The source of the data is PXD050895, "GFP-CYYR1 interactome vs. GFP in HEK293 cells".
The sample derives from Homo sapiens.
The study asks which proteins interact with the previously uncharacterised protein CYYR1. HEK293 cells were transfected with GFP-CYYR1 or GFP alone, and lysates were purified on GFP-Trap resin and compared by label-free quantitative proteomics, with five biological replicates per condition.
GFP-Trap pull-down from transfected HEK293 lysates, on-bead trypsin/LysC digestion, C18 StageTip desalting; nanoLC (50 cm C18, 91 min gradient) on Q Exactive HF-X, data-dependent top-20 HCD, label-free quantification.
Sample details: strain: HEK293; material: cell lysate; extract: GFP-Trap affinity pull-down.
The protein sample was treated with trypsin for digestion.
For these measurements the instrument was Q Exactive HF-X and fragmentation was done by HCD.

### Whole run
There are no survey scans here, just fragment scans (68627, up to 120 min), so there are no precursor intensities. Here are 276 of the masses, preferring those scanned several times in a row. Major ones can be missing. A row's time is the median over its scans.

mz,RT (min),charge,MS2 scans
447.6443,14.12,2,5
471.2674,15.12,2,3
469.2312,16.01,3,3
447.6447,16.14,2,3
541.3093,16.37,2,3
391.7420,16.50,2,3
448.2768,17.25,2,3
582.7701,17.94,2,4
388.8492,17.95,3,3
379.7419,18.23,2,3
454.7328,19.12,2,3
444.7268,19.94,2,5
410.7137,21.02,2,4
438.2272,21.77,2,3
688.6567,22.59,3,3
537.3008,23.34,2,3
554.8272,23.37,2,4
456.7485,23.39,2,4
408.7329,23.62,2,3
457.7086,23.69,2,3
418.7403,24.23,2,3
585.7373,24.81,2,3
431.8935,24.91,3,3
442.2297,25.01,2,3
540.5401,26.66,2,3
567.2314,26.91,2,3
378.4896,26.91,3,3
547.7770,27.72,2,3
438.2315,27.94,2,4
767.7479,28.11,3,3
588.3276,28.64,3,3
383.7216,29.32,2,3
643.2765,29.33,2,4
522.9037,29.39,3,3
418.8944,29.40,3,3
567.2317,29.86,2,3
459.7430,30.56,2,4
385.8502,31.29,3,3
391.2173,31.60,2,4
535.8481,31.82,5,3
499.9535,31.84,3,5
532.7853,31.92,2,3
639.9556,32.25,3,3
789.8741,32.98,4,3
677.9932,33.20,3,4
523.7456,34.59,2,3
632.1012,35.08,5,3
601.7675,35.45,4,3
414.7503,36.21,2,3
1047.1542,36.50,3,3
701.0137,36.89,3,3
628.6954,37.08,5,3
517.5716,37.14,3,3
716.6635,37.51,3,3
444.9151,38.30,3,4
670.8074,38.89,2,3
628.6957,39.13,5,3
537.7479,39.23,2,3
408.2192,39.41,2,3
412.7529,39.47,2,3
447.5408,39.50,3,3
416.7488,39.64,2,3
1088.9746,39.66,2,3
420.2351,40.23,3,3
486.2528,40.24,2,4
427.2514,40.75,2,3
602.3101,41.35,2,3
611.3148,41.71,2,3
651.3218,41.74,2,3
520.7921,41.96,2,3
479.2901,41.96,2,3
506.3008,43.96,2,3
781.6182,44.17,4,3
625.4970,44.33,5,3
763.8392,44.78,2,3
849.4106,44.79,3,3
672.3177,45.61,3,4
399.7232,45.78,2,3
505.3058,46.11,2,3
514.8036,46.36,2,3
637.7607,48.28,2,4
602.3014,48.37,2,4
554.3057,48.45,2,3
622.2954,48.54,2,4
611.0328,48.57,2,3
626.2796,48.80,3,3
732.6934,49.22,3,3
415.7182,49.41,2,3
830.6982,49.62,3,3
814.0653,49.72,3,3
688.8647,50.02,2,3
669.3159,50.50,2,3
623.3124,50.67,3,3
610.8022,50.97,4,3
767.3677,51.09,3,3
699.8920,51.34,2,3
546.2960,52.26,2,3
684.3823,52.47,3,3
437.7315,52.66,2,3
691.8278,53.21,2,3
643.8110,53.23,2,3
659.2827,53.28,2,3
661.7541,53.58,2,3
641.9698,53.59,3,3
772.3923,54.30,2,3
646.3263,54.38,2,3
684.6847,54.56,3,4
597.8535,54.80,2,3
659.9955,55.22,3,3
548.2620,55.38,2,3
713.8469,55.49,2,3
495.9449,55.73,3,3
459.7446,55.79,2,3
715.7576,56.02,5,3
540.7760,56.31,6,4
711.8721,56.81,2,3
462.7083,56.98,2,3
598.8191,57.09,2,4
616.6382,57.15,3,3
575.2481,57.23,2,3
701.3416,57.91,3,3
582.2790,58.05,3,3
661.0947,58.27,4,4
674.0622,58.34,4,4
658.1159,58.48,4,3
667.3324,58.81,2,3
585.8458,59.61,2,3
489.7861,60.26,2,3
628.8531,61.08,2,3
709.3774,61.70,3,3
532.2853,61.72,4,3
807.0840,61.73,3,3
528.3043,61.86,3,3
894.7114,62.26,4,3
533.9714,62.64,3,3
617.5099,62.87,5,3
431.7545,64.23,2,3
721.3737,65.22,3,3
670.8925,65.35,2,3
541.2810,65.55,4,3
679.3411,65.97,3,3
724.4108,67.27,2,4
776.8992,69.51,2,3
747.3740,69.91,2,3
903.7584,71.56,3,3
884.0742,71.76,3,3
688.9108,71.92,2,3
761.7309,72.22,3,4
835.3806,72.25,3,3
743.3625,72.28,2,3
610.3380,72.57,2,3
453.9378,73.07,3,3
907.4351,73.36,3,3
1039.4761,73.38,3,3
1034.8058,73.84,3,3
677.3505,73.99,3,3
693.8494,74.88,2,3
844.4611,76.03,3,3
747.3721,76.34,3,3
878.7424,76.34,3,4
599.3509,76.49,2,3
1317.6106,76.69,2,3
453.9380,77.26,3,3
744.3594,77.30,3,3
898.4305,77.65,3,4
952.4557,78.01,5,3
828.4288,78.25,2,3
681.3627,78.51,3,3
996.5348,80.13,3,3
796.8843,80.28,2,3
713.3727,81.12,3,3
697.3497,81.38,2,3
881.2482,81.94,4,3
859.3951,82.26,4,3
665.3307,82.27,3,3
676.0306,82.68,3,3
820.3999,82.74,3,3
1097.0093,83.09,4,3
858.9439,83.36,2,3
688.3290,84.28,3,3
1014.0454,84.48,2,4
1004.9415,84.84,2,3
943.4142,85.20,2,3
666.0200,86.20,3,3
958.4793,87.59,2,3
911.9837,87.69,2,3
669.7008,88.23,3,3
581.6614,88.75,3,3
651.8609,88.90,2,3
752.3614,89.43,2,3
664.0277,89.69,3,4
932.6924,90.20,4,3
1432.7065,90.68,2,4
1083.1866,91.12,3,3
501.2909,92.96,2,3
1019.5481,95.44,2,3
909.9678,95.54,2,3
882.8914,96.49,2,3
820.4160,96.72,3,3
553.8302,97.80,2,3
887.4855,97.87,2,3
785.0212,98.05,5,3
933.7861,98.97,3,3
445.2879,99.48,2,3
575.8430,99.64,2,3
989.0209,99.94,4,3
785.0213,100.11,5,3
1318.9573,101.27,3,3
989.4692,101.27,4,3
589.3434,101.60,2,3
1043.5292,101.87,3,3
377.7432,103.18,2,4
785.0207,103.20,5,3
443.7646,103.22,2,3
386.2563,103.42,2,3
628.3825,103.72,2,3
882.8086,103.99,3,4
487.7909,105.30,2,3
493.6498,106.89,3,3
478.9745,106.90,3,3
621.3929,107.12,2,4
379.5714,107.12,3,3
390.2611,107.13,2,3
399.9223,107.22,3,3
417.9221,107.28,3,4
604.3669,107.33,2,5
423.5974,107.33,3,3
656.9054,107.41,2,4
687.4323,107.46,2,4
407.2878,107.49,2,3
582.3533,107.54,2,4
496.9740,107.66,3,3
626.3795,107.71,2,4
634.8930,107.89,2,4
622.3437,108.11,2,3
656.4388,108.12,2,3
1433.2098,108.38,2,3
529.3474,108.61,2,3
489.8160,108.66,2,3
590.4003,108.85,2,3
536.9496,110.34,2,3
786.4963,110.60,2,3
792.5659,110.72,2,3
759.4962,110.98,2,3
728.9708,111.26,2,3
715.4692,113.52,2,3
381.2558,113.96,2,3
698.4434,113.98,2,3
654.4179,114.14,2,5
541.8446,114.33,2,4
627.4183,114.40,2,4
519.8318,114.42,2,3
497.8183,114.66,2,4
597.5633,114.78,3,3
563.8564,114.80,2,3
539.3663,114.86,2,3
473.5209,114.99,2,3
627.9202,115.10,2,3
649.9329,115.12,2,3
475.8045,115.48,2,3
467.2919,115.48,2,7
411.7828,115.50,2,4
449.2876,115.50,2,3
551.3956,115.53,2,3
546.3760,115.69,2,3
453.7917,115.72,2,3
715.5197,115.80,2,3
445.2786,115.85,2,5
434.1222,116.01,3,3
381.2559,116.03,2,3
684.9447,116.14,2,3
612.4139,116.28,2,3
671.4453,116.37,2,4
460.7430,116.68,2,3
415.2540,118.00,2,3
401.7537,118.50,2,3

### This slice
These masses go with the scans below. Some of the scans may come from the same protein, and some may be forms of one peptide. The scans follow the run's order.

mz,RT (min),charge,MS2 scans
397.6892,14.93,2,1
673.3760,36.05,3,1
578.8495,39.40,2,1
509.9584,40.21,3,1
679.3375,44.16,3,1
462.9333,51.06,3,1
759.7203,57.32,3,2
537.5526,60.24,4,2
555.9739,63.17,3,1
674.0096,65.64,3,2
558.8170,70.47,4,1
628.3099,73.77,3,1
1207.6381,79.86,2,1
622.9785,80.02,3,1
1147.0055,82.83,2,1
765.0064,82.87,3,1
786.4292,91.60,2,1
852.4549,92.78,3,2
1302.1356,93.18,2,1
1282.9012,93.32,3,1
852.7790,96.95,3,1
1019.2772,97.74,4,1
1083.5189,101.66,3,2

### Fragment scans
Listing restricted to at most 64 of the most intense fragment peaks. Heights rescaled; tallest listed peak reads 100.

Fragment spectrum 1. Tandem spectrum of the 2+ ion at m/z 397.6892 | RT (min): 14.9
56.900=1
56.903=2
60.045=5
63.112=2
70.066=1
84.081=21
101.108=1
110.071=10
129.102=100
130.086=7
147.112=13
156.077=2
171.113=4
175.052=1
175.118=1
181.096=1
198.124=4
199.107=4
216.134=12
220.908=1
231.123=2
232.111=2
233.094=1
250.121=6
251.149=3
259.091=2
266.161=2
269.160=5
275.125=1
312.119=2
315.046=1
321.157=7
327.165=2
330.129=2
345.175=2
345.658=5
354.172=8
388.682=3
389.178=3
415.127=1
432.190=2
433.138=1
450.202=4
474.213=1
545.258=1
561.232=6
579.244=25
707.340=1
Marked peaks: 147.112 (y1 +K), 250.121 (y2 +C), 321.157 (y3 +A), 450.202 (y4 +E), 579.244 (y5 +E), 707.340 (y6 +K), 354.172 (y6^2), 216.134 (b2 +SK), 345.175 (b3 +E), 474.213 (b4 +E), 545.258 (b5 +A), 129.102 (y1-H2O), 130.086 (y1-NH3), 232.111 (y2-H2O), 233.094 (y2-NH3), 432.190 (y4-H2O), 561.232 (y5-H2O), 345.658 (y6-NH3^2), 198.124 (b2-H2O), 199.107 (b2-NH3), 327.165 (b3-H2O), 60.045 (a1), 388.682 (precursor-H2O^2), 389.178 (precursor-NH3^2), 175.052 (internal AC), 259.091 (internal EE), 312.119 (internal EEA-H2O), 330.129 (internal EEA), 433.138 (internal EEAC), 84.081 (Imm-K-NH3), 101.108 (Imm-K)
Proposed peptide: SKEEACK - 99%
From: Trifunctional purine biosynthetic protein adenosine-3 (GART, P22102)

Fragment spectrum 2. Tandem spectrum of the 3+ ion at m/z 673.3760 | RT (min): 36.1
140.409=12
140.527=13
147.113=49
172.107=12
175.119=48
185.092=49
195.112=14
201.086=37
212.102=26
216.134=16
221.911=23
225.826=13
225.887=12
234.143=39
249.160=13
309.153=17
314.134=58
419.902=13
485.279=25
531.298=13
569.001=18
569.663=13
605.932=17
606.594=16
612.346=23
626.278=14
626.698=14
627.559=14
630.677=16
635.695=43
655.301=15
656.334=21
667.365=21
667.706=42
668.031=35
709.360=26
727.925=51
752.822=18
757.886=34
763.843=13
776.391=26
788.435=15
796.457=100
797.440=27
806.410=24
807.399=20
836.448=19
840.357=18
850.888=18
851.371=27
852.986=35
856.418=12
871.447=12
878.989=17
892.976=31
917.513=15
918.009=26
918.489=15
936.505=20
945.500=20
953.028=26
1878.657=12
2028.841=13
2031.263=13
Marked peaks: 147.113 (y1 +K), 234.143 (y2 +S), 727.925 (y13^2), 796.457 (y14^2 +H), 852.986 (y15^2 +I), 569.001 (y15^3), 917.513 (y16^2 +E), 953.028 (y17^2 +A), 635.695 (y17^3), 185.092 (b2 +(ac)-AA), 314.134 (b3 +E), 807.399 (b7), 836.448 (b15^2), 892.976 (b16^2 +L), 936.505 (b17^2 +S), 216.134 (y2-H2O), 667.365 (precursor-H2O^3), 667.706 (precursor-NH3^3), 918.009 (y16^2 M+1)
Proposed peptide: (ac)-AAEIHSRPQSSRPVLLSK - 99%
From: WD repeat and FYVE domain-containing protein 1 (WDFY1, Q8IWB7)

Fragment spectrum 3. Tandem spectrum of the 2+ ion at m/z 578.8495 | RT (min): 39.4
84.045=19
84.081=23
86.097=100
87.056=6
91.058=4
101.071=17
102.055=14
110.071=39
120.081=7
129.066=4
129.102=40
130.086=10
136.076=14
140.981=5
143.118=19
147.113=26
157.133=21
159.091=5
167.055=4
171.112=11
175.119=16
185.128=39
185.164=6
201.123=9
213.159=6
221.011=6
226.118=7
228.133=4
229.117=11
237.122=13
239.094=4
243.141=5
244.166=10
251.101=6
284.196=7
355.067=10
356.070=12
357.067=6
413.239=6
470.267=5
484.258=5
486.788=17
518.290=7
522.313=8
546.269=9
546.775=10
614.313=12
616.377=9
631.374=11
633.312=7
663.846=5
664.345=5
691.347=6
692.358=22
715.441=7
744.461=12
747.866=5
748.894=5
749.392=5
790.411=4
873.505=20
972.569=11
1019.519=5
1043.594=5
Marked peaks: 147.113 (y1 +K), 518.290 (y4 +NKE), 631.374 (y5 +L), 744.461 (y6 +I), 873.505 (y7 +E), 972.569 (y8 +V), 486.788 (y8^2), 1043.594 (y9 +A), 522.313 (y9^2), 185.128 (b2 +LA), 284.196 (b3 +V), 413.239 (b4 +E), 129.102 (y1-H2O), 130.086 (y1-NH3), 157.133 (a2), 84.045 (Imm-E-H2O), 84.081 (Imm-K-NH3), 86.097 (Imm-L/I), 87.056 (Imm-N), 102.055 (Imm-E)
Proposed peptide: LAVEILNKEK - 99%
From: Interferon-induced, double-stranded RNA-activated protein kinase (EIF2AK2, P19525)

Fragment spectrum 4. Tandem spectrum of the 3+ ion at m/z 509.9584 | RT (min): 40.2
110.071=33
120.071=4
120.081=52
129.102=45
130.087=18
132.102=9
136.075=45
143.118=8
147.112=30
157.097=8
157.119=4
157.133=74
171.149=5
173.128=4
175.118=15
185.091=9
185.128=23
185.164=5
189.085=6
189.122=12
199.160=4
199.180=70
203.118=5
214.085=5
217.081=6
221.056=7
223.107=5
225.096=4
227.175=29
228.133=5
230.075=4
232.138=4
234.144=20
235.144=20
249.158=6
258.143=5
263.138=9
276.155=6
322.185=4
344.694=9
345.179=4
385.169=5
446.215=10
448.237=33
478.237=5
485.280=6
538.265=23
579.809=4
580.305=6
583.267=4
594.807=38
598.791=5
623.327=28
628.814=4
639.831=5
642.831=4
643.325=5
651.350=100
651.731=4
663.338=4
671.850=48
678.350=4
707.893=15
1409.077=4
Marked peaks: 175.118 (y1 +R), 344.694 (y5^2), 538.265 (y9^2), 594.807 (y10^2 +L), 651.350 (y11^2 +L), 707.893 (y12^2 +L), 227.175 (b2 +LL), 642.831 (y11-NH3^2), 199.180 (a2)
Proposed peptide: LLLLTNGDRQTQR - 99%
From: N-acylneuraminate-9-phosphatase (NANP, Q8TBE9)

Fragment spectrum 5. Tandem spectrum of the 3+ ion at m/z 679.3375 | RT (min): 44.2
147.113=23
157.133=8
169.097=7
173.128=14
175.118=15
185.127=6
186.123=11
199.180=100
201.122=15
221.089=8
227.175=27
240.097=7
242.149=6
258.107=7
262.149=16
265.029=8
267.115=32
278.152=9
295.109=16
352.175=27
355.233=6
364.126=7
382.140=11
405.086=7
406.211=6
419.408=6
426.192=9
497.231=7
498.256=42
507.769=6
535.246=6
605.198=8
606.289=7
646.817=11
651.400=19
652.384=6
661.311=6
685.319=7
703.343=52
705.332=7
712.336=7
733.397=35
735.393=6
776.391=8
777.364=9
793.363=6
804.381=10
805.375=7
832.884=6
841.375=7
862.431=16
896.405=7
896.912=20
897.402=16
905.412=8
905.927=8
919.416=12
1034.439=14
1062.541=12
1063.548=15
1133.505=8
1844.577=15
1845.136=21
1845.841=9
Marked peaks: 147.113 (y1 +K), 278.152 (y2 +M), 406.211 (y3 +Q), 535.246 (y4 +E), 606.289 (y5 +A), 703.343 (y6 +P), 352.175 (y6^2), 804.381 (y7 +T), 919.416 (y8 +D), 1034.439 (y9 +D), 1133.505 (y10 +V), 905.412 (y16^2), 227.175 (b2 +LI), 355.233 (b3 +Q), 832.884 (y15-NH3^2), 896.405 (y16-H2O^2), 896.912 (y16-NH3^2), 199.180 (a2), 169.097 (internal PA), 186.123 (internal GK), 240.097 (internal QE-H2O), 242.149 (internal IQ), 258.107 (internal QE)
Proposed peptide: LIQEGKAYVDDTPAEQMK - 99%
From: Bifunctional glutamate/proline--tRNA ligase (EPRS1, P07814)

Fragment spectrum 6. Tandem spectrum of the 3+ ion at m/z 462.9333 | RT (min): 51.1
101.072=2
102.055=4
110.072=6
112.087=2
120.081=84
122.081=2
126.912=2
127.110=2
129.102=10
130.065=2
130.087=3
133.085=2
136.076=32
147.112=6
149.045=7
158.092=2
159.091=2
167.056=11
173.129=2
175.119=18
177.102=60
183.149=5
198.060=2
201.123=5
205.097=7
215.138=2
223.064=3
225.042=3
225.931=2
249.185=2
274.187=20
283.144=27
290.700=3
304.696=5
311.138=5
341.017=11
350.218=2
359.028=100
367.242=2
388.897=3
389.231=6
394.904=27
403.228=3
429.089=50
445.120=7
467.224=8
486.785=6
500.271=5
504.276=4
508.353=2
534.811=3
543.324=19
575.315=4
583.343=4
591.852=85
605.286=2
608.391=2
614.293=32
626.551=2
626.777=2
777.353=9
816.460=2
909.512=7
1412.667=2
Marked peaks: 175.119 (y1 +R), 274.187 (y2 +V), 403.228 (y3 +E), 504.276 (y4 +T), 575.315 (y5 +A), 816.460 (y7 +LQ), 486.785 (y8^2 +R), 543.324 (y9^2 +L), 591.852 (y10^2 +P), 394.904 (y10^3), 205.097 (b2 +GF), 158.092 (y1-NH3), 534.811 (y9-NH3^2), 583.343 (y10-NH3^2), 177.102 (a2), 367.242 (internal PLR), 608.391 (internal PLRLQ), 101.072 (Imm-Q), 102.055 (Imm-E), 112.087 (Imm-R-NH3), 120.081 (Imm-F)
Proposed peptide: GFPLRLQATEVR - 99%
From: Multifunctional methyltransferase subunit TRM112-like protein (TRMT112, Q9UI30)

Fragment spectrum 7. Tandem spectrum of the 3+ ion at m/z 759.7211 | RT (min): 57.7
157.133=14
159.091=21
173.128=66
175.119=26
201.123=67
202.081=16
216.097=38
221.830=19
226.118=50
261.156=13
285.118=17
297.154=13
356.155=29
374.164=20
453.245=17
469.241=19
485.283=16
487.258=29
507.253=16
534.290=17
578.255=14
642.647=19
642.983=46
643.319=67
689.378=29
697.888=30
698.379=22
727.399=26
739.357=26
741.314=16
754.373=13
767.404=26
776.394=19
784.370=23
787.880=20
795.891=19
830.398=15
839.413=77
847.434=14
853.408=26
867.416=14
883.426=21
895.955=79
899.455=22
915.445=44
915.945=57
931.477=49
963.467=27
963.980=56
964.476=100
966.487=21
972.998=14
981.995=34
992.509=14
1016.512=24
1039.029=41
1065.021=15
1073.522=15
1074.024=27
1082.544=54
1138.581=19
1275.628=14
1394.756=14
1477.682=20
Marked peaks: 507.253 (y4), 853.408 (y7 +AQF), 1138.581 (y10 +TAL), 1275.628 (y11 +H), 1477.682 (y13 +SD), 739.357 (y13^2), 795.891 (y14^2 +I), 839.413 (y15^2 +S), 895.955 (y16^2 +I), 931.477 (y17^2 +A), 981.995 (y18^2 +T), 1039.029 (y19^2 +N), 1082.544 (y20^2 +S), 201.123 (b2 +IS), 487.258 (b5 +NTA), 830.398 (y15-H2O^2), 972.998 (y18-H2O^2), 1073.522 (y20-H2O^2), 1074.024 (y20-NH3^2), 297.154 (b3-H2O), 469.241 (b5-H2O), 992.509 (b19-H2O^2), 173.128 (a2), 202.081 (internal SN), 216.097 (internal NT), 374.164 (internal SNTA)
Proposed peptide: ISNTAISISDHTALAQFCKEK - 99%
From: Trifunctional purine biosynthetic protein adenosine-3 (GART, P22102)

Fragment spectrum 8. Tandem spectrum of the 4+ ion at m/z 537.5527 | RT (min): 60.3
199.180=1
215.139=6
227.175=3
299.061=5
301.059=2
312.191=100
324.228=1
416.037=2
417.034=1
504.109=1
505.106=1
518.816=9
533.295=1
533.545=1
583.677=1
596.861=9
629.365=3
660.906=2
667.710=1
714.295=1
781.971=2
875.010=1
Marked peaks: 518.816 (y9^2), 596.861 (y11^2 +GV), 660.906 (y12^2 +K), 781.971 (y14^2 +EL), 875.010 (y15^2 +W), 583.677 (y15^3), 629.365 (y16^3 +H), 714.295 (b5), 533.295 (precursor-NH3^4), 533.545 (precursor-NH3^4 M+1)
Proposed peptide: FNHWELKGVPIRLEVGPR - 90%
From: Bifunctional glutamate/proline--tRNA ligase (EPRS1, P07814)

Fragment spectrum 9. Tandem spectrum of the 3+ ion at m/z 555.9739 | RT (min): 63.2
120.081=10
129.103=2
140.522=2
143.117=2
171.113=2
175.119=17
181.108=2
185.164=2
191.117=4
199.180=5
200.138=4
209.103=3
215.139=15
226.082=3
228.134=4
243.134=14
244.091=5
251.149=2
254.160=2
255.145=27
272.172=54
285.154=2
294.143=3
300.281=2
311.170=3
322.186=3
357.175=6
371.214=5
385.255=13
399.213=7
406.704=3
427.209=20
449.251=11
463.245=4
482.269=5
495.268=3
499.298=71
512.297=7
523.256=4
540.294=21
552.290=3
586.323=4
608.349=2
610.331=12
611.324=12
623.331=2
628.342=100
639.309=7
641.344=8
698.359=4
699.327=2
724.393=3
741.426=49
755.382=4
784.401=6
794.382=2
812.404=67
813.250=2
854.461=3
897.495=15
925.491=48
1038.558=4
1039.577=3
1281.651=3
Marked peaks: 175.119 (y1 +R), 272.172 (y2 +P), 385.255 (y3 +I), 499.298 (y4 +N), 628.342 (y5 +E), 741.426 (y6 +L), 371.214 (y6^2), 427.209 (b4), 540.294 (b5 +I), 641.344 (b6 +T), 698.359 (b7 +G), 755.382 (b8 +G), 812.404 (b9 +G), 406.704 (b9^2), 925.491 (b10 +L), 463.245 (b10^2), 1038.558 (b11 +L), 1281.651 (b13 +EN), 254.160 (y2-H2O), 255.145 (y2-NH3), 482.269 (y4-NH3), 610.331 (y5-H2O), 623.331 (b6-H2O), 191.117 (a2), 399.213 (a4), 512.297 (a5), 897.495 (a10), 143.117 (internal GL-CO), 171.113 (internal GL), 181.108 (internal AH-CO), 200.138 (internal NI-CO), 209.103 (internal AH), 215.139 (internal IT), 226.082 (internal EN-H2O), 228.134 (internal NI), 243.134 (internal LE), 244.091 (internal EN), 251.149 (internal HI), 285.154 (internal GGGL), 322.186 (internal AHI), 357.175 (internal LEN), 120.081 (Imm-F)
Proposed peptide: AFAHITGGGLLENIPR - 99%
From: Trifunctional purine biosynthetic protein adenosine-3 (GART, P22102)

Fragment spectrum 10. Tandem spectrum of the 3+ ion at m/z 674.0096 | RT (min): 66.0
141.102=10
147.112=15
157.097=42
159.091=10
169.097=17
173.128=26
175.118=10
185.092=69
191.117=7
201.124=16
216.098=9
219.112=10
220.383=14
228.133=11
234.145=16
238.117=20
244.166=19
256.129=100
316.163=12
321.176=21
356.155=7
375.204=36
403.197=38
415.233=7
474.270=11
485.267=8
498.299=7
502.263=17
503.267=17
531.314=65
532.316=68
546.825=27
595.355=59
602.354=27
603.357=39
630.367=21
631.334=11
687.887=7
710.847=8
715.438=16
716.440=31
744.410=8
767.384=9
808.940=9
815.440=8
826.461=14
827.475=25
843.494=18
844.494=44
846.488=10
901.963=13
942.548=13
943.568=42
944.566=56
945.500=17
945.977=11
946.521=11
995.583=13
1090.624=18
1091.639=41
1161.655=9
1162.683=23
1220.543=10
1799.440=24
Against scan 7, the neutral mass is about 257.13 Da lighter. Recurring here: scan 7's b2. Moved by the same mass, divided by the ion's charge: that scan's y15^2 to 710.847 (y13^2 here), y16^2 to 767.384 (y14^2 here).
Marked peaks: 147.112 (y1 +K), 710.847 (y13^2), 767.384 (y14^2 +I), 201.124 (b2 +IS), 173.128 (a2)
Proposed peptide: ISNTAISISDHTALAQFCK - 60%
From: Trifunctional purine biosynthetic protein adenosine-3 (GART, P22102), if the peptide is right
Probably mixed in: SPAFVQLAPLSSK, charge 2, m/z 672.88; its peaks: 185.092 (b2), 234.145 (y2), 256.129 (b3), 321.176 (y3), 403.197 (b4), 502.263 (b5), 531.314 (y5), 602.354 (y6), 715.438 (y7), 843.494 (y8)

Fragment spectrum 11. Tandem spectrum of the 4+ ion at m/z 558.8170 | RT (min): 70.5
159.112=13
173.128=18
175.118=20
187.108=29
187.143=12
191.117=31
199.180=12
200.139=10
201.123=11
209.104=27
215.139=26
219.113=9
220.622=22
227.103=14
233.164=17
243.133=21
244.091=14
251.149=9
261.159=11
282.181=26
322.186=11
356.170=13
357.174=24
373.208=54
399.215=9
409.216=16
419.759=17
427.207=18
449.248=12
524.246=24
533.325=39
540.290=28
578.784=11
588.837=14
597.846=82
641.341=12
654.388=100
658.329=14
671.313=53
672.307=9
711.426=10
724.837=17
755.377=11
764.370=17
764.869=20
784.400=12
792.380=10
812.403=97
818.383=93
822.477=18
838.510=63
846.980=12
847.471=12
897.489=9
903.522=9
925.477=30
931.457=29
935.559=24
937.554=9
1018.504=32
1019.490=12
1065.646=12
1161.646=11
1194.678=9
Relative to scan 9, the neutral mass is about 566.34 Da heavier. The peaks in common include that scan's b4, b5, b6, b8, b9 and b10. Shifted by that mass, divided by the ion's charge: scan 9's y2 to 838.510 (y7 here), y4 to 1065.646 (y9 here), y5 to 1194.678 (y10 here), y6^2 to 654.388 (y11^2 here).
Marked peaks: 373.208 (y3 +PEK), 187.108 (y3^2), 838.510 (y7), 419.759 (y7^2), 1065.646 (y9 +NI), 533.325 (y9^2), 1194.678 (y10 +E), 597.846 (y10^2), 654.388 (y11^2 +L), 846.980 (y16^2), 903.522 (y17^2 +I), 219.113 (b2 +AF), 427.207 (b4 +AH), 540.290 (b5 +I), 641.341 (b6 +T), 755.377 (b8 +GG), 812.403 (b9 +G), 925.477 (b10 +L), 588.837 (y10-H2O^2), 191.117 (a2), 399.215 (a4), 897.489 (a10), 187.143 (internal IT-CO), 209.104 (internal AH), 215.139 (internal IT), 227.103 (internal PE), 243.133 (internal LE), 244.091 (internal EN), 251.149 (internal HI), 322.186 (internal AHI), 356.170 (internal FAH), 357.174 (internal LEN)
Proposed peptide: AFAHITGGGLLENIPRVLPEK - 99%
From: Trifunctional purine biosynthetic protein adenosine-3 (GART, P22102)
Probably mixed in: VSIFFDYAR, charge 2, m/z 559.29; its peaks: 175.118 (y1), 409.216 (y3), 524.246 (y4), 671.313 (y5), 818.383 (y6)

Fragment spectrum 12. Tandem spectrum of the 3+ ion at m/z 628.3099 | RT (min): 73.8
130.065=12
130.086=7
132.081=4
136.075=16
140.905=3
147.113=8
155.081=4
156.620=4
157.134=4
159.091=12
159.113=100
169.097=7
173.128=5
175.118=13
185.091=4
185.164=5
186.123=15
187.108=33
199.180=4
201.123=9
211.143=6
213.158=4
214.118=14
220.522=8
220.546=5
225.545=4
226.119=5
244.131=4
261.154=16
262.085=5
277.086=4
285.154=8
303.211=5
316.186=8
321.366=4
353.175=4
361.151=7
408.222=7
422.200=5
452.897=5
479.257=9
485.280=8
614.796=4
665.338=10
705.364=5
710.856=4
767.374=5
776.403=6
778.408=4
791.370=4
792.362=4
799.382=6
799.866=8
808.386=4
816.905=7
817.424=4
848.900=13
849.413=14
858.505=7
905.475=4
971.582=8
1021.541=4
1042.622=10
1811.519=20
Marked peaks: 147.113 (y1 +K), 261.154 (y2 +N), 408.222 (y3 +F), 479.257 (y4 +A), 665.338 (y5 +W), 778.408 (y6 +I), 1021.541 (y8 +DK), 799.382 (y12^2), 848.900 (y13^2 +V), 187.108 (b2 +SV), 130.086 (y1-NH3), 244.131 (y2-NH3), 767.374 (y12-CH4SO^2), 816.905 (y13-CH4SO^2), 169.097 (b2-H2O), 159.113 (a2), 186.123 (internal VN-CO), 214.118 (internal VN), 262.085 (internal NM(ox)), 277.086 (internal M(ox)E), 361.151 (internal VNM(ox)), 159.091 (Imm-W)
Proposed peptide: SVVNM(ox)EWDKIWAFNK - 99%
From: Bifunctional glutamate/proline--tRNA ligase (EPRS1, P07814)

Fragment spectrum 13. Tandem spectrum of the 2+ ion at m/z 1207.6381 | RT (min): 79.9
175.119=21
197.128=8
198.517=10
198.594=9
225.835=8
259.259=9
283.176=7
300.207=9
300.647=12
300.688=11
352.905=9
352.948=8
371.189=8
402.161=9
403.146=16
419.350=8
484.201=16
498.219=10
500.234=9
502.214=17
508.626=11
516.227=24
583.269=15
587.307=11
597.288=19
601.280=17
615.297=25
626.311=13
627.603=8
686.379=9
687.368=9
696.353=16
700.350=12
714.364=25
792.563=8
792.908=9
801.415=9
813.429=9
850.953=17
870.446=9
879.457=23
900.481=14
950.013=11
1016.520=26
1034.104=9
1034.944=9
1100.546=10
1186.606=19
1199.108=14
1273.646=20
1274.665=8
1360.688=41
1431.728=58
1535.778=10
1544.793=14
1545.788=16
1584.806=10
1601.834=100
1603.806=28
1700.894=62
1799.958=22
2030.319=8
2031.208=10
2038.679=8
Marked peaks: 175.119 (y1 +R), 879.457 (y8), 1016.520 (y9 +H), 1186.606 (y11 +GL), 1273.646 (y12 +S), 1360.688 (y13 +S), 1431.728 (y14 +A), 1544.793 (y15 +I), 1601.834 (y16 +G), 801.415 (y16^2), 1700.894 (y17 +V), 850.953 (y17^2), 1799.958 (y18 +V), 900.481 (y18^2), 950.013 (y19^2 +V), 1100.546 (y22^2 +EGD), 516.227 (b5), 615.297 (b6 +V), 714.364 (b7 +V), 813.429 (b8 +V), 870.446 (b9 +G), 1535.778 (b16), 1584.806 (y16-NH3), 792.908 (y16-NH3^2), 197.128 (b2-H2O), 498.219 (b5-H2O), 597.288 (b6-H2O), 696.353 (b7-H2O), 1199.108 (precursor-NH3^2), 371.189 (internal GDVV), 403.146 (internal TEGD), 1545.788 (y15 M+1)
Proposed peptide: ITEGDVVVGIASSGLHSNGFSLVR - 90%
From: Trifunctional purine biosynthetic protein adenosine-3 (GART, P22102)

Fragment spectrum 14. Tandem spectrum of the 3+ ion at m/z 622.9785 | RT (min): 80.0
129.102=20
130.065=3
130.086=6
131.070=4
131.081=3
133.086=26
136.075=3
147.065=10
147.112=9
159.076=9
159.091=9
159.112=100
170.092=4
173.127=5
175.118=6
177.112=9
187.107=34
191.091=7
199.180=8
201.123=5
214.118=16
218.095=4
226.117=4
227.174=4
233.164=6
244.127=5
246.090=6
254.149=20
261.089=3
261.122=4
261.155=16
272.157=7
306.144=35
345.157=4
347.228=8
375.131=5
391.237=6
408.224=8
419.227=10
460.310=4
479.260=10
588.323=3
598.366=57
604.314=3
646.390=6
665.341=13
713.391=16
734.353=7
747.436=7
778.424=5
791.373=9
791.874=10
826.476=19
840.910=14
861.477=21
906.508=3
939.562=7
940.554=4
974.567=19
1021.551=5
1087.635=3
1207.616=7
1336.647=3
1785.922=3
Compared with scan 12, the neutral mass is about 15.99 Da lighter. The peaks in common include that scan's b2, y1, y2, y3, y4, y5, y6 and y8. Shifted by that mass, divided by the ion's charge: that scan's y12^2 to 791.373, y13^2 to 840.910.
Marked peaks: 147.112 (y1 +K), 261.155 (y2 +N), 131.081 (y2^2), 408.224 (y3 +F), 479.260 (y4 +A), 665.341 (y5 +W), 778.424 (y6 +I), 906.508 (y7 +K), 1021.551 (y8 +D), 1207.616 (y9 +W), 604.314 (y9^2), 1336.647 (y10 +E), 734.353 (y11^2 +M), 791.373 (y12^2 +N), 840.910 (y13^2 +V), 187.107 (b2 +SV), 129.102 (y1-H2O), 130.086 (y1-NH3), 244.127 (y2-NH3), 159.112 (a2), 345.157 (internal VNM), 375.131 (internal NME), 159.091 (Imm-W), 791.874 (y12^2 M+1)
Proposed peptide: SVVNMEWDKIWAFNK - 99%
From: Bifunctional glutamate/proline--tRNA ligase (EPRS1, P07814)

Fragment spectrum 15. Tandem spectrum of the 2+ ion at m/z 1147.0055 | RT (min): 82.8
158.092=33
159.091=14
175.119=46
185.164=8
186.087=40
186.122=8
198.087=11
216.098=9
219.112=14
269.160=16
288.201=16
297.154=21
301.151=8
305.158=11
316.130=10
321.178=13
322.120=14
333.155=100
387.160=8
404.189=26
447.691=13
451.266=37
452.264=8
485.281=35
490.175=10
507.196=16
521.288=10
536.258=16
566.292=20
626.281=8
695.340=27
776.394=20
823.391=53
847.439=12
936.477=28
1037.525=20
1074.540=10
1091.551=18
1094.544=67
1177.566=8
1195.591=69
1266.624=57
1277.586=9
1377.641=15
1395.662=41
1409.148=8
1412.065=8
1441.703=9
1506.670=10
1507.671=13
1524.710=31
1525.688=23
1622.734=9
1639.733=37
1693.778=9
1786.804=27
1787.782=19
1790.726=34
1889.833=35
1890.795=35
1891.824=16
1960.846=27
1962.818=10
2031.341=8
Marked peaks: 175.119 (y1 +R), 288.201 (y2 +L), 451.266 (y3 +Y), 566.292 (y4 +D), 695.340 (y5 +E), 823.391 (y6 +Q), 936.477 (y7 +I), 1037.525 (y8 +T), 1094.544 (y9 +G), 1195.591 (y10 +T), 1266.624 (y11 +A), 1395.662 (y12 +E), 1524.710 (y13 +E), 1639.733 (y14 +D), 1786.804 (y15 +F), 1889.833 (y16 +C), 1960.846 (y17 +A), 186.087 (b2 +NA), 333.155 (b3 +F), 404.189 (b4 +A), 507.196 (b5 +C), 1177.566 (y10-H2O), 1377.641 (y12-H2O), 1507.671 (y13-NH3), 1622.734 (y14-NH3), 316.130 (b3-NH3), 387.160 (b4-NH3), 490.175 (b5-NH3), 158.092 (a2), 305.158 (a3), 219.112 (internal AF), 322.120 (internal FAC)
Proposed peptide: NAFACFDEEATGTIQEDYLR - 99%
From: Myosin regulatory light chain 12A (MYL12A, P19105) (or a close relative)

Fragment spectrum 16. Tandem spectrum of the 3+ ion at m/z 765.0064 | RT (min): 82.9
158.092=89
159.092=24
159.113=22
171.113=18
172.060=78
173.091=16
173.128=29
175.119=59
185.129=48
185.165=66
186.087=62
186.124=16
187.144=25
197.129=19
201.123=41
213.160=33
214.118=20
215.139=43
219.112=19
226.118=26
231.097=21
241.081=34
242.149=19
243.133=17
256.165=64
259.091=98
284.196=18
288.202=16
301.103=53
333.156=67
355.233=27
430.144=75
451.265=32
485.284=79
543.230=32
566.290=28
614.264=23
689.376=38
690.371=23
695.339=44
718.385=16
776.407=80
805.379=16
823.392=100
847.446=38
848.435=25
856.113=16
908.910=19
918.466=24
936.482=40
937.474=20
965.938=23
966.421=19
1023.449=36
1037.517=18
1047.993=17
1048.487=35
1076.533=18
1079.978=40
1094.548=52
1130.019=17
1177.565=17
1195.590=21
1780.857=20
The same neutral mass as scan 15, at another charge and at about the same time. Shared peaks include that scan's y3, y4, y5, y6, y7, y8, y9 and y10.
Marked peaks: 175.119 (y1 +R), 288.202 (y2 +L), 451.265 (y3 +Y), 566.290 (y4 +D), 695.339 (y5 +E), 823.392 (y6 +Q), 936.482 (y7 +I), 1037.517 (y8 +T), 1094.548 (y9 +G), 1195.590 (y10 +T), 186.087 (b2 +NA), 333.156 (b3 +F), 805.379 (y6-H2O), 918.466 (y7-H2O), 1076.533 (y9-H2O), 1177.565 (y10-H2O), 158.092 (a2)
Proposed peptide: NAFACFDEEATGTIQEDYLR - 99%
From: Myosin regulatory light chain 12A (MYL12A, P19105) (or a close relative)

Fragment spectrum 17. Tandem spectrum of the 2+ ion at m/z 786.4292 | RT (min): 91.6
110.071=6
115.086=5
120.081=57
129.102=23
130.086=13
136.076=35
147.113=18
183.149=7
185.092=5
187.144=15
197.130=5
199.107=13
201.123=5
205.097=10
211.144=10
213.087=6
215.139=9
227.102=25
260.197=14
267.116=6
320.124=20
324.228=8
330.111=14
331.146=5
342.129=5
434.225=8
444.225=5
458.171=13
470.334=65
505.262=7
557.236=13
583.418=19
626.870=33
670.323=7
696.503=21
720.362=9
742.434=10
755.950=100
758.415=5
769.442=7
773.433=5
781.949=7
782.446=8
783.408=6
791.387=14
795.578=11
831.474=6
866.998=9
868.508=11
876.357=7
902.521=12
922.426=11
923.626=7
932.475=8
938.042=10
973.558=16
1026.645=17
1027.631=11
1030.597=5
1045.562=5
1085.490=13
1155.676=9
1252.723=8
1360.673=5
Marked peaks: 147.113 (y1 +K), 260.197 (y2 +L), 470.334 (y4 +PL), 583.418 (y5 +L), 696.503 (y6 +I), 923.626 (y8 +QV), 1026.645 (y9 +C), 1155.676 (y10 +E), 1252.723 (y11 +P), 626.870 (y11^2), 205.097 (b2 +FG), 320.124 (b3 +D), 876.357 (b8), 129.102 (y1-H2O), 130.086 (y1-NH3), 1085.490 (b10-NH3), 324.228 (internal ILP), 330.111 (internal PEC), 331.146 (internal CQV), 342.129 (internal DPE), 444.225 (internal CQVI), 458.171 (internal PECQ), 557.236 (internal PECQV), 670.323 (internal PECQVI), 120.081 (Imm-F)
Proposed peptide: FGDPECQVILPLLK - 99%
From: Trifunctional purine biosynthetic protein adenosine-3 (GART, P22102)

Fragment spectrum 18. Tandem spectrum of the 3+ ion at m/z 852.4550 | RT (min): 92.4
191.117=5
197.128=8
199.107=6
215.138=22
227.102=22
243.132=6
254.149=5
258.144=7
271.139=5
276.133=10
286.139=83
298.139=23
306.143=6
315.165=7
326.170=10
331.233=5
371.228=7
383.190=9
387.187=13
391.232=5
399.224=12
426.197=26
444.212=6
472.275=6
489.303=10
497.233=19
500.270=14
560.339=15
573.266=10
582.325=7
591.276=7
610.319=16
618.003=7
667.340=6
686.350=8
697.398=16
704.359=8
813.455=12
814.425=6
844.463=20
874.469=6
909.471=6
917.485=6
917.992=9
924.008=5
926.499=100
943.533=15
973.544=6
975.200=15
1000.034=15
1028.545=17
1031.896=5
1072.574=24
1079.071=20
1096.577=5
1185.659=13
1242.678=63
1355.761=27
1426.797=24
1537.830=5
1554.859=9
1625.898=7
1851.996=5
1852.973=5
Marked peaks: 331.233 (y3 +ALK), 489.303 (y5 +GT), 560.339 (y6 +A), 697.398 (y7 +H), 844.463 (y8 +F), 943.533 (y9 +V), 472.275 (y9^2), 1072.574 (y10 +E), 1185.659 (y11 +L), 1242.678 (y12 +G), 1355.761 (y13 +L), 1426.797 (y14 +A), 1554.859 (y15 +Q), 1625.898 (y16 +A), 813.455 (y16^2), 1851.996 (y18 +PE), 926.499 (y18^2), 1000.034 (y19^2 +F), 1028.545 (y20^2 +G), 1079.071 (y21^2 +T), 286.139 (b3 +GVE), 399.224 (b4 +I), 500.270 (b5 +T), 704.359 (b7 +GF), 1537.830 (y15-NH3), 917.992 (y18-NH3^2), 686.350 (b7-H2O), 258.144 (a3), 371.228 (a4), 197.128 (internal IT-H2O), 199.107 (internal PE-CO), 215.138 (internal IT), 227.102 (internal PE), 243.132 (internal EI), 271.139 (internal AQA), 298.139 (internal PEA), 306.143 (internal TGF), 426.197 (internal PEAQ), 497.233 (internal PEAQA), 610.319 (internal PEAQAL)
Proposed peptide: GVEITGFPEAQALGLEVFHAGTALK - 99%
From: Trifunctional purine biosynthetic protein adenosine-3 (GART, P22102)

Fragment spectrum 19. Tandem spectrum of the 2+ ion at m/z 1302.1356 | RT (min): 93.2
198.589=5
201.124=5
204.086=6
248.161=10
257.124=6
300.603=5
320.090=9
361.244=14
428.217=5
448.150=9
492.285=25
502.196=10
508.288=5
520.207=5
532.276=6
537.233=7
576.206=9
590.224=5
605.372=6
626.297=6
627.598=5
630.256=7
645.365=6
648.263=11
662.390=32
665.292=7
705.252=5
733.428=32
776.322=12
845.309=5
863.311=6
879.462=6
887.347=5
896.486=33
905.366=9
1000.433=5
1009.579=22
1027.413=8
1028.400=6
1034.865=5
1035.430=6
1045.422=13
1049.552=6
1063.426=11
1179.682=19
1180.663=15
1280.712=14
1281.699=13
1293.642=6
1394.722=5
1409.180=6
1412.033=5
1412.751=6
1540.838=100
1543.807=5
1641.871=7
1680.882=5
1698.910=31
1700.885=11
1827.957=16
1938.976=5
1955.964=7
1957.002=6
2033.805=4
Marked peaks: 248.161 (y2 +TK), 361.244 (y3 +L), 492.285 (y4 +M), 605.372 (y5 +I), 662.390 (y6 +G), 733.428 (y7 +A), 896.486 (y8 +Y), 1009.579 (y9 +L), 1179.682 (y11 +GI), 1280.712 (y12 +T), 1540.838 (y14 +PY), 1641.871 (y15 +T), 1698.910 (y16 +G), 1827.957 (y17 +E), 201.124 (b2 +TV), 520.207 (b5 +DGM(ox)), 648.263 (b6 +Q), 776.322 (b7 +Q), 905.366 (b8 +E), 1063.426 (b10 +GT), 645.365 (y6-NH3), 879.462 (y8-NH3), 1680.882 (y16-H2O), 1938.976 (y18-NH3), 502.196 (b5-H2O), 630.256 (b6-H2O), 887.347 (b8-H2O), 1045.422 (b10-H2O), 1293.642 (precursor-NH3^2), 257.124 (internal QQ), 320.090 (internal DGM(ox)), 448.150 (internal DGM(ox)Q), 532.276 (internal PYTGI)
Proposed peptide: TVDGM(ox)QQEGTPYTGILYAGIMLTK - 99%
From: Trifunctional purine biosynthetic protein adenosine-3 (GART, P22102)

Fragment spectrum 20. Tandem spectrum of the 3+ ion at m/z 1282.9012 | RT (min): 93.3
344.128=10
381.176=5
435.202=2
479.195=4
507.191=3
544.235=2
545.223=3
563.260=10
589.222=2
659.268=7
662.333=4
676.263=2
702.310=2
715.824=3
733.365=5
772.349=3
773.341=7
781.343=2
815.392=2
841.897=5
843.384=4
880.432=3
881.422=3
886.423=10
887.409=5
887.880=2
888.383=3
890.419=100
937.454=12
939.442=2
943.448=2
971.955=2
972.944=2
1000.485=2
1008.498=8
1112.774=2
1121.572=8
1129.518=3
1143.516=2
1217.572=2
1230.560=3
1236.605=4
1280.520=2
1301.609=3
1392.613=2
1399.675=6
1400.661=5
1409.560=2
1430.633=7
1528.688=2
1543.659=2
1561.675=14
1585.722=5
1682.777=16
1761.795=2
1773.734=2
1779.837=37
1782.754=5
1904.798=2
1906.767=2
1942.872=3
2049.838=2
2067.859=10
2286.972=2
Marked peaks: 435.202 (y3 +MER), 563.260 (y5 +GA), 662.333 (y6 +V), 733.365 (y7 +A), 880.432 (y8 +F), 937.454 (y9 +G), 1008.498 (y10 +A), 1121.572 (y11 +L), 1236.605 (y12 +D), 1399.675 (y13 +Y), 1528.688 (y14 +E), 1585.722 (y15 +G), 1682.777 (y16 +P), 841.897 (y16^2), 1779.837 (y17 +P), 890.419 (y17^2), 1942.872 (y18 +Y), 971.955 (y18^2), 1143.516 (y21^2 +PDM), 1561.675 (b17), 781.343 (b17^2), 1773.734 (b19 +PD), 1904.798 (b20 +M), 2067.859 (b21 +Y), 881.422 (y17-H2O^2), 1543.659 (b17-H2O), 772.349 (b17-H2O^2), 2049.838 (b21-H2O), 344.128 (internal PDM), 381.176 (internal PPGE), 507.191 (internal PDMY), 659.268 (internal PPGEYD)
Proposed peptide: ACGKAGCALLGGET(-h2o)AEM(ox)PDMYPPGEYDLAGFAVGAMER - 15%; else ACGKAGCALLGGE(-h2o)TAEM(ox)PDMYPPGEYDLAGFAVGAMER - 10%; else ACGKAGCALLGGETAE(-h2o)M(ox)PDMYPPGEYDLAGFAVGAMER - 10%
These differ only in where the modification sits.
From: Trifunctional purine biosynthetic protein adenosine-3 (GART, P22102), if the peptide is right

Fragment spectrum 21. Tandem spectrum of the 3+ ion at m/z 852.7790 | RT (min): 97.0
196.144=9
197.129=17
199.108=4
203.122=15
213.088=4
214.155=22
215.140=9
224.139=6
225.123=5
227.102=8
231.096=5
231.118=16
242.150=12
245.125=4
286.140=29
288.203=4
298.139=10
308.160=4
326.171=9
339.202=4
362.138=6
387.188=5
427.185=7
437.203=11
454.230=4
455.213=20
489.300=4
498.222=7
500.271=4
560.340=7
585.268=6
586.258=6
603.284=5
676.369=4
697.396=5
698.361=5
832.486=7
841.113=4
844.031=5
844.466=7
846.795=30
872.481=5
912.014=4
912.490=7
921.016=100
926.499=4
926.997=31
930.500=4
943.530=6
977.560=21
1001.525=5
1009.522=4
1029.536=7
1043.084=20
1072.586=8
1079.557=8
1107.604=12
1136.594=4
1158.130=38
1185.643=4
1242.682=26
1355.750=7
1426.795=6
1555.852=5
Relative to scan 18, the neutral mass is about 0.97 Da heavier. Recurring here: that scan's y7, y8, y9, y10, y11, y12, y13 and y14. Shifted by that mass, divided by the ion's charge: that scan's y15 to 1555.852, y18^2 to 926.997, y21^2 to 1079.557.
Marked peaks: 489.300 (y5), 560.340 (y6 +A), 697.396 (y7 +H), 844.466 (y8 +F), 943.530 (y9 +V), 1072.586 (y10 +E), 1185.643 (y11 +L), 1242.682 (y12 +G), 1355.750 (y13 +L), 1426.795 (y14 +A), 1555.852 (y15 +Q(deam)), 926.997 (y18^2 +PEA), 1079.557 (y21^2 +TGF), 286.140 (b3 +GVE), 500.271 (b5 +IT), 926.499 (y9-NH3), 846.795 (precursor-H2O^3), 242.150 (internal ALG), 298.139 (internal PEA), 427.185 (internal PEAQ(deam)), 498.222 (internal PEAQ(deam)A)
Proposed peptide: GVEITGFPEAQ(deam)ALGLEVFHAGTALK - 95%
From: Trifunctional purine biosynthetic protein adenosine-3 (GART, P22102)

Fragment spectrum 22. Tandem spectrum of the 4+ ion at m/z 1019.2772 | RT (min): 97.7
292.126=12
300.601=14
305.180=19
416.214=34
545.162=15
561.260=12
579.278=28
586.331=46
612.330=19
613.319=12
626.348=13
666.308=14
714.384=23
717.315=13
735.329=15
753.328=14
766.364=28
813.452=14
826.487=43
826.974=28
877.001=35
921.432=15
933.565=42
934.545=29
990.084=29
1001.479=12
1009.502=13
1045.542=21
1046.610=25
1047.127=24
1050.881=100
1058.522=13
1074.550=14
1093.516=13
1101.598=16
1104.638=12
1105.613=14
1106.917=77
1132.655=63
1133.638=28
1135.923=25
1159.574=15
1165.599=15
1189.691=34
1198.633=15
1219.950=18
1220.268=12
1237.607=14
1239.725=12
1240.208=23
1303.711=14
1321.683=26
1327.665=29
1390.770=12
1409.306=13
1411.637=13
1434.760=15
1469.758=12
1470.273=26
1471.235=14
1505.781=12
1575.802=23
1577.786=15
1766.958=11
Marked peaks: 826.487 (y14^2), 877.001 (y15^2 +T), 933.565 (y16^2 +L), 990.084 (y17^2 +L), 1132.655 (y20^2 +GDL), 1239.725 (y22^2 +TL), 1050.881 (y29^3), 1074.550 (y30^3 +A), 1106.917 (y31^3 +P), 1135.923 (y32^3 +S), 416.214 (b4), 579.278 (b5 +Y), 666.308 (b6 +S), 753.328 (b7 +S), 921.432 (b9 +PA), 561.260 (b5-H2O), 735.329 (b7-H2O), 545.162 (internal PDGCGD)
Proposed peptide: SSLQYSSPAPDGCGDQTLGDLLLTPTRIYSHSLLPVLR with an M+3 precursor - 85%
From: Trifunctional purine biosynthetic protein adenosine-3 (GART, P22102)

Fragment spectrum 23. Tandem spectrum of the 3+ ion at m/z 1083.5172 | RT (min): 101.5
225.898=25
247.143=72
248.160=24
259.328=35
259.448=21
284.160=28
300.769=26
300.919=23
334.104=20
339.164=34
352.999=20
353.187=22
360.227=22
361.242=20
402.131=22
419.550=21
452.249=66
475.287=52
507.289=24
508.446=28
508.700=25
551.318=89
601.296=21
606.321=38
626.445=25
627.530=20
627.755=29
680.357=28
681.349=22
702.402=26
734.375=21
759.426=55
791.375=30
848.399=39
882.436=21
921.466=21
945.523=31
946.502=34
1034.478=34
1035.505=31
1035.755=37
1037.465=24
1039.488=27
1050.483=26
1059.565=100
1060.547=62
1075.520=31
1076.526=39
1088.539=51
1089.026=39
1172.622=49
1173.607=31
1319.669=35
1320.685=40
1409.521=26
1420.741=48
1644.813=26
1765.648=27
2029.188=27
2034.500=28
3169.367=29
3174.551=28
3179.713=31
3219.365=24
Marked peaks: 248.160 (y2 +TK), 361.242 (y3 +I), 475.287 (y4 +N), 702.402 (y6 +NL), 759.426 (y7 +G), 945.523 (y8 +W), 1059.565 (y9 +N), 1172.622 (y10 +I), 1420.741 (y12 +TF), 247.143 (b2 +VF), 360.227 (b3 +I), 334.104 (internal GEM(ox))
Proposed peptide: VFIEGADAETFSEGEM(ox)VTFINWGNLNITK - 90%
From: Bifunctional glutamate/proline--tRNA ligase (EPRS1, P07814)

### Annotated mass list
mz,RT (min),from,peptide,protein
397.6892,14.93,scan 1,SKEEACK,GART
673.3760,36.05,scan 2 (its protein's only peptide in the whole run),(ac)-AAEIHSRPQSSRPVLLSK,WDFY1 (rests on one peptide)
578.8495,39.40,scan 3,LAVEILNKEK,EIF2AK2
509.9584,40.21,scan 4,LLLLTNGDRQTQR,NANP
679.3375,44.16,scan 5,LIQEGKAYVDDTPAEQMK,EPRS1
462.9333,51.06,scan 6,GFPLRLQATEVR,TRMT112
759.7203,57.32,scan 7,ISNTAISISDHTALAQFCKEK,GART
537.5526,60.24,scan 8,FNHWELKGVPIRLEVGPR,EPRS1
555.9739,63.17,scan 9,AFAHITGGGLLENIPR,GART
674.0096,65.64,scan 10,ISNTAISISDHTALAQFCK (uncertain),"GART, if the peptide is right"
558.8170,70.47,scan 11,AFAHITGGGLLENIPRVLPEK,GART
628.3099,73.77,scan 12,SVVNM(ox)EWDKIWAFNK,EPRS1
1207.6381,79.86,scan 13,ITEGDVVVGIASSGLHSNGFSLVR,GART
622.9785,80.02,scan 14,SVVNMEWDKIWAFNK,EPRS1
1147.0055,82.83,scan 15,NAFACFDEEATGTIQEDYLR,MYL12A (or a close relative)
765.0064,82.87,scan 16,NAFACFDEEATGTIQEDYLR,MYL12A (or a close relative)
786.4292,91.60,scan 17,FGDPECQVILPLLK,GART
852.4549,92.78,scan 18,GVEITGFPEAQALGLEVFHAGTALK,GART
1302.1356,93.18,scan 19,TVDGM(ox)QQEGTPYTGILYAGIMLTK,GART
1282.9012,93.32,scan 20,ACGKAGCALLGGET(-h2o)AEM(ox)PDMYPPGEYDLAGFAVGAMER (only a guess),"GART, if the peptide is right"
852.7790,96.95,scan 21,GVEITGFPEAQ(deam)ALGLEVFHAGTALK,GART
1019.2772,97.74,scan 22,SSLQYSSPAPDGCGDQTLGDLLLTPTRIYSHSLLPVLR with an M+3 precursor,GART
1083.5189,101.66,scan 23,VFIEGADAETFSEGEM(ox)VTFINWGNLNITK,EPRS1

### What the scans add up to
- Scans 1, 7, 9, 11, 13, 17, 18, 19, 21 and 22: 9 peptides of Trifunctional purine biosynthetic protein adenosine-3 (GART, P22102). These scans cover residues 45-65, 163-169, 258-281, 293-306, 351-375, 605-628, 634-671 and 677-697 of its 1010 residues. Scans 10 and 20 may belong here too.
- Scans 5, 8, 12, 14 and 23: 4 peptides of Bifunctional glutamate/proline--tRNA ligase (EPRS1, P07814). These scans cover residues 283-300, 483-497, 550-578 and 1355-1372 of its 1512 residues.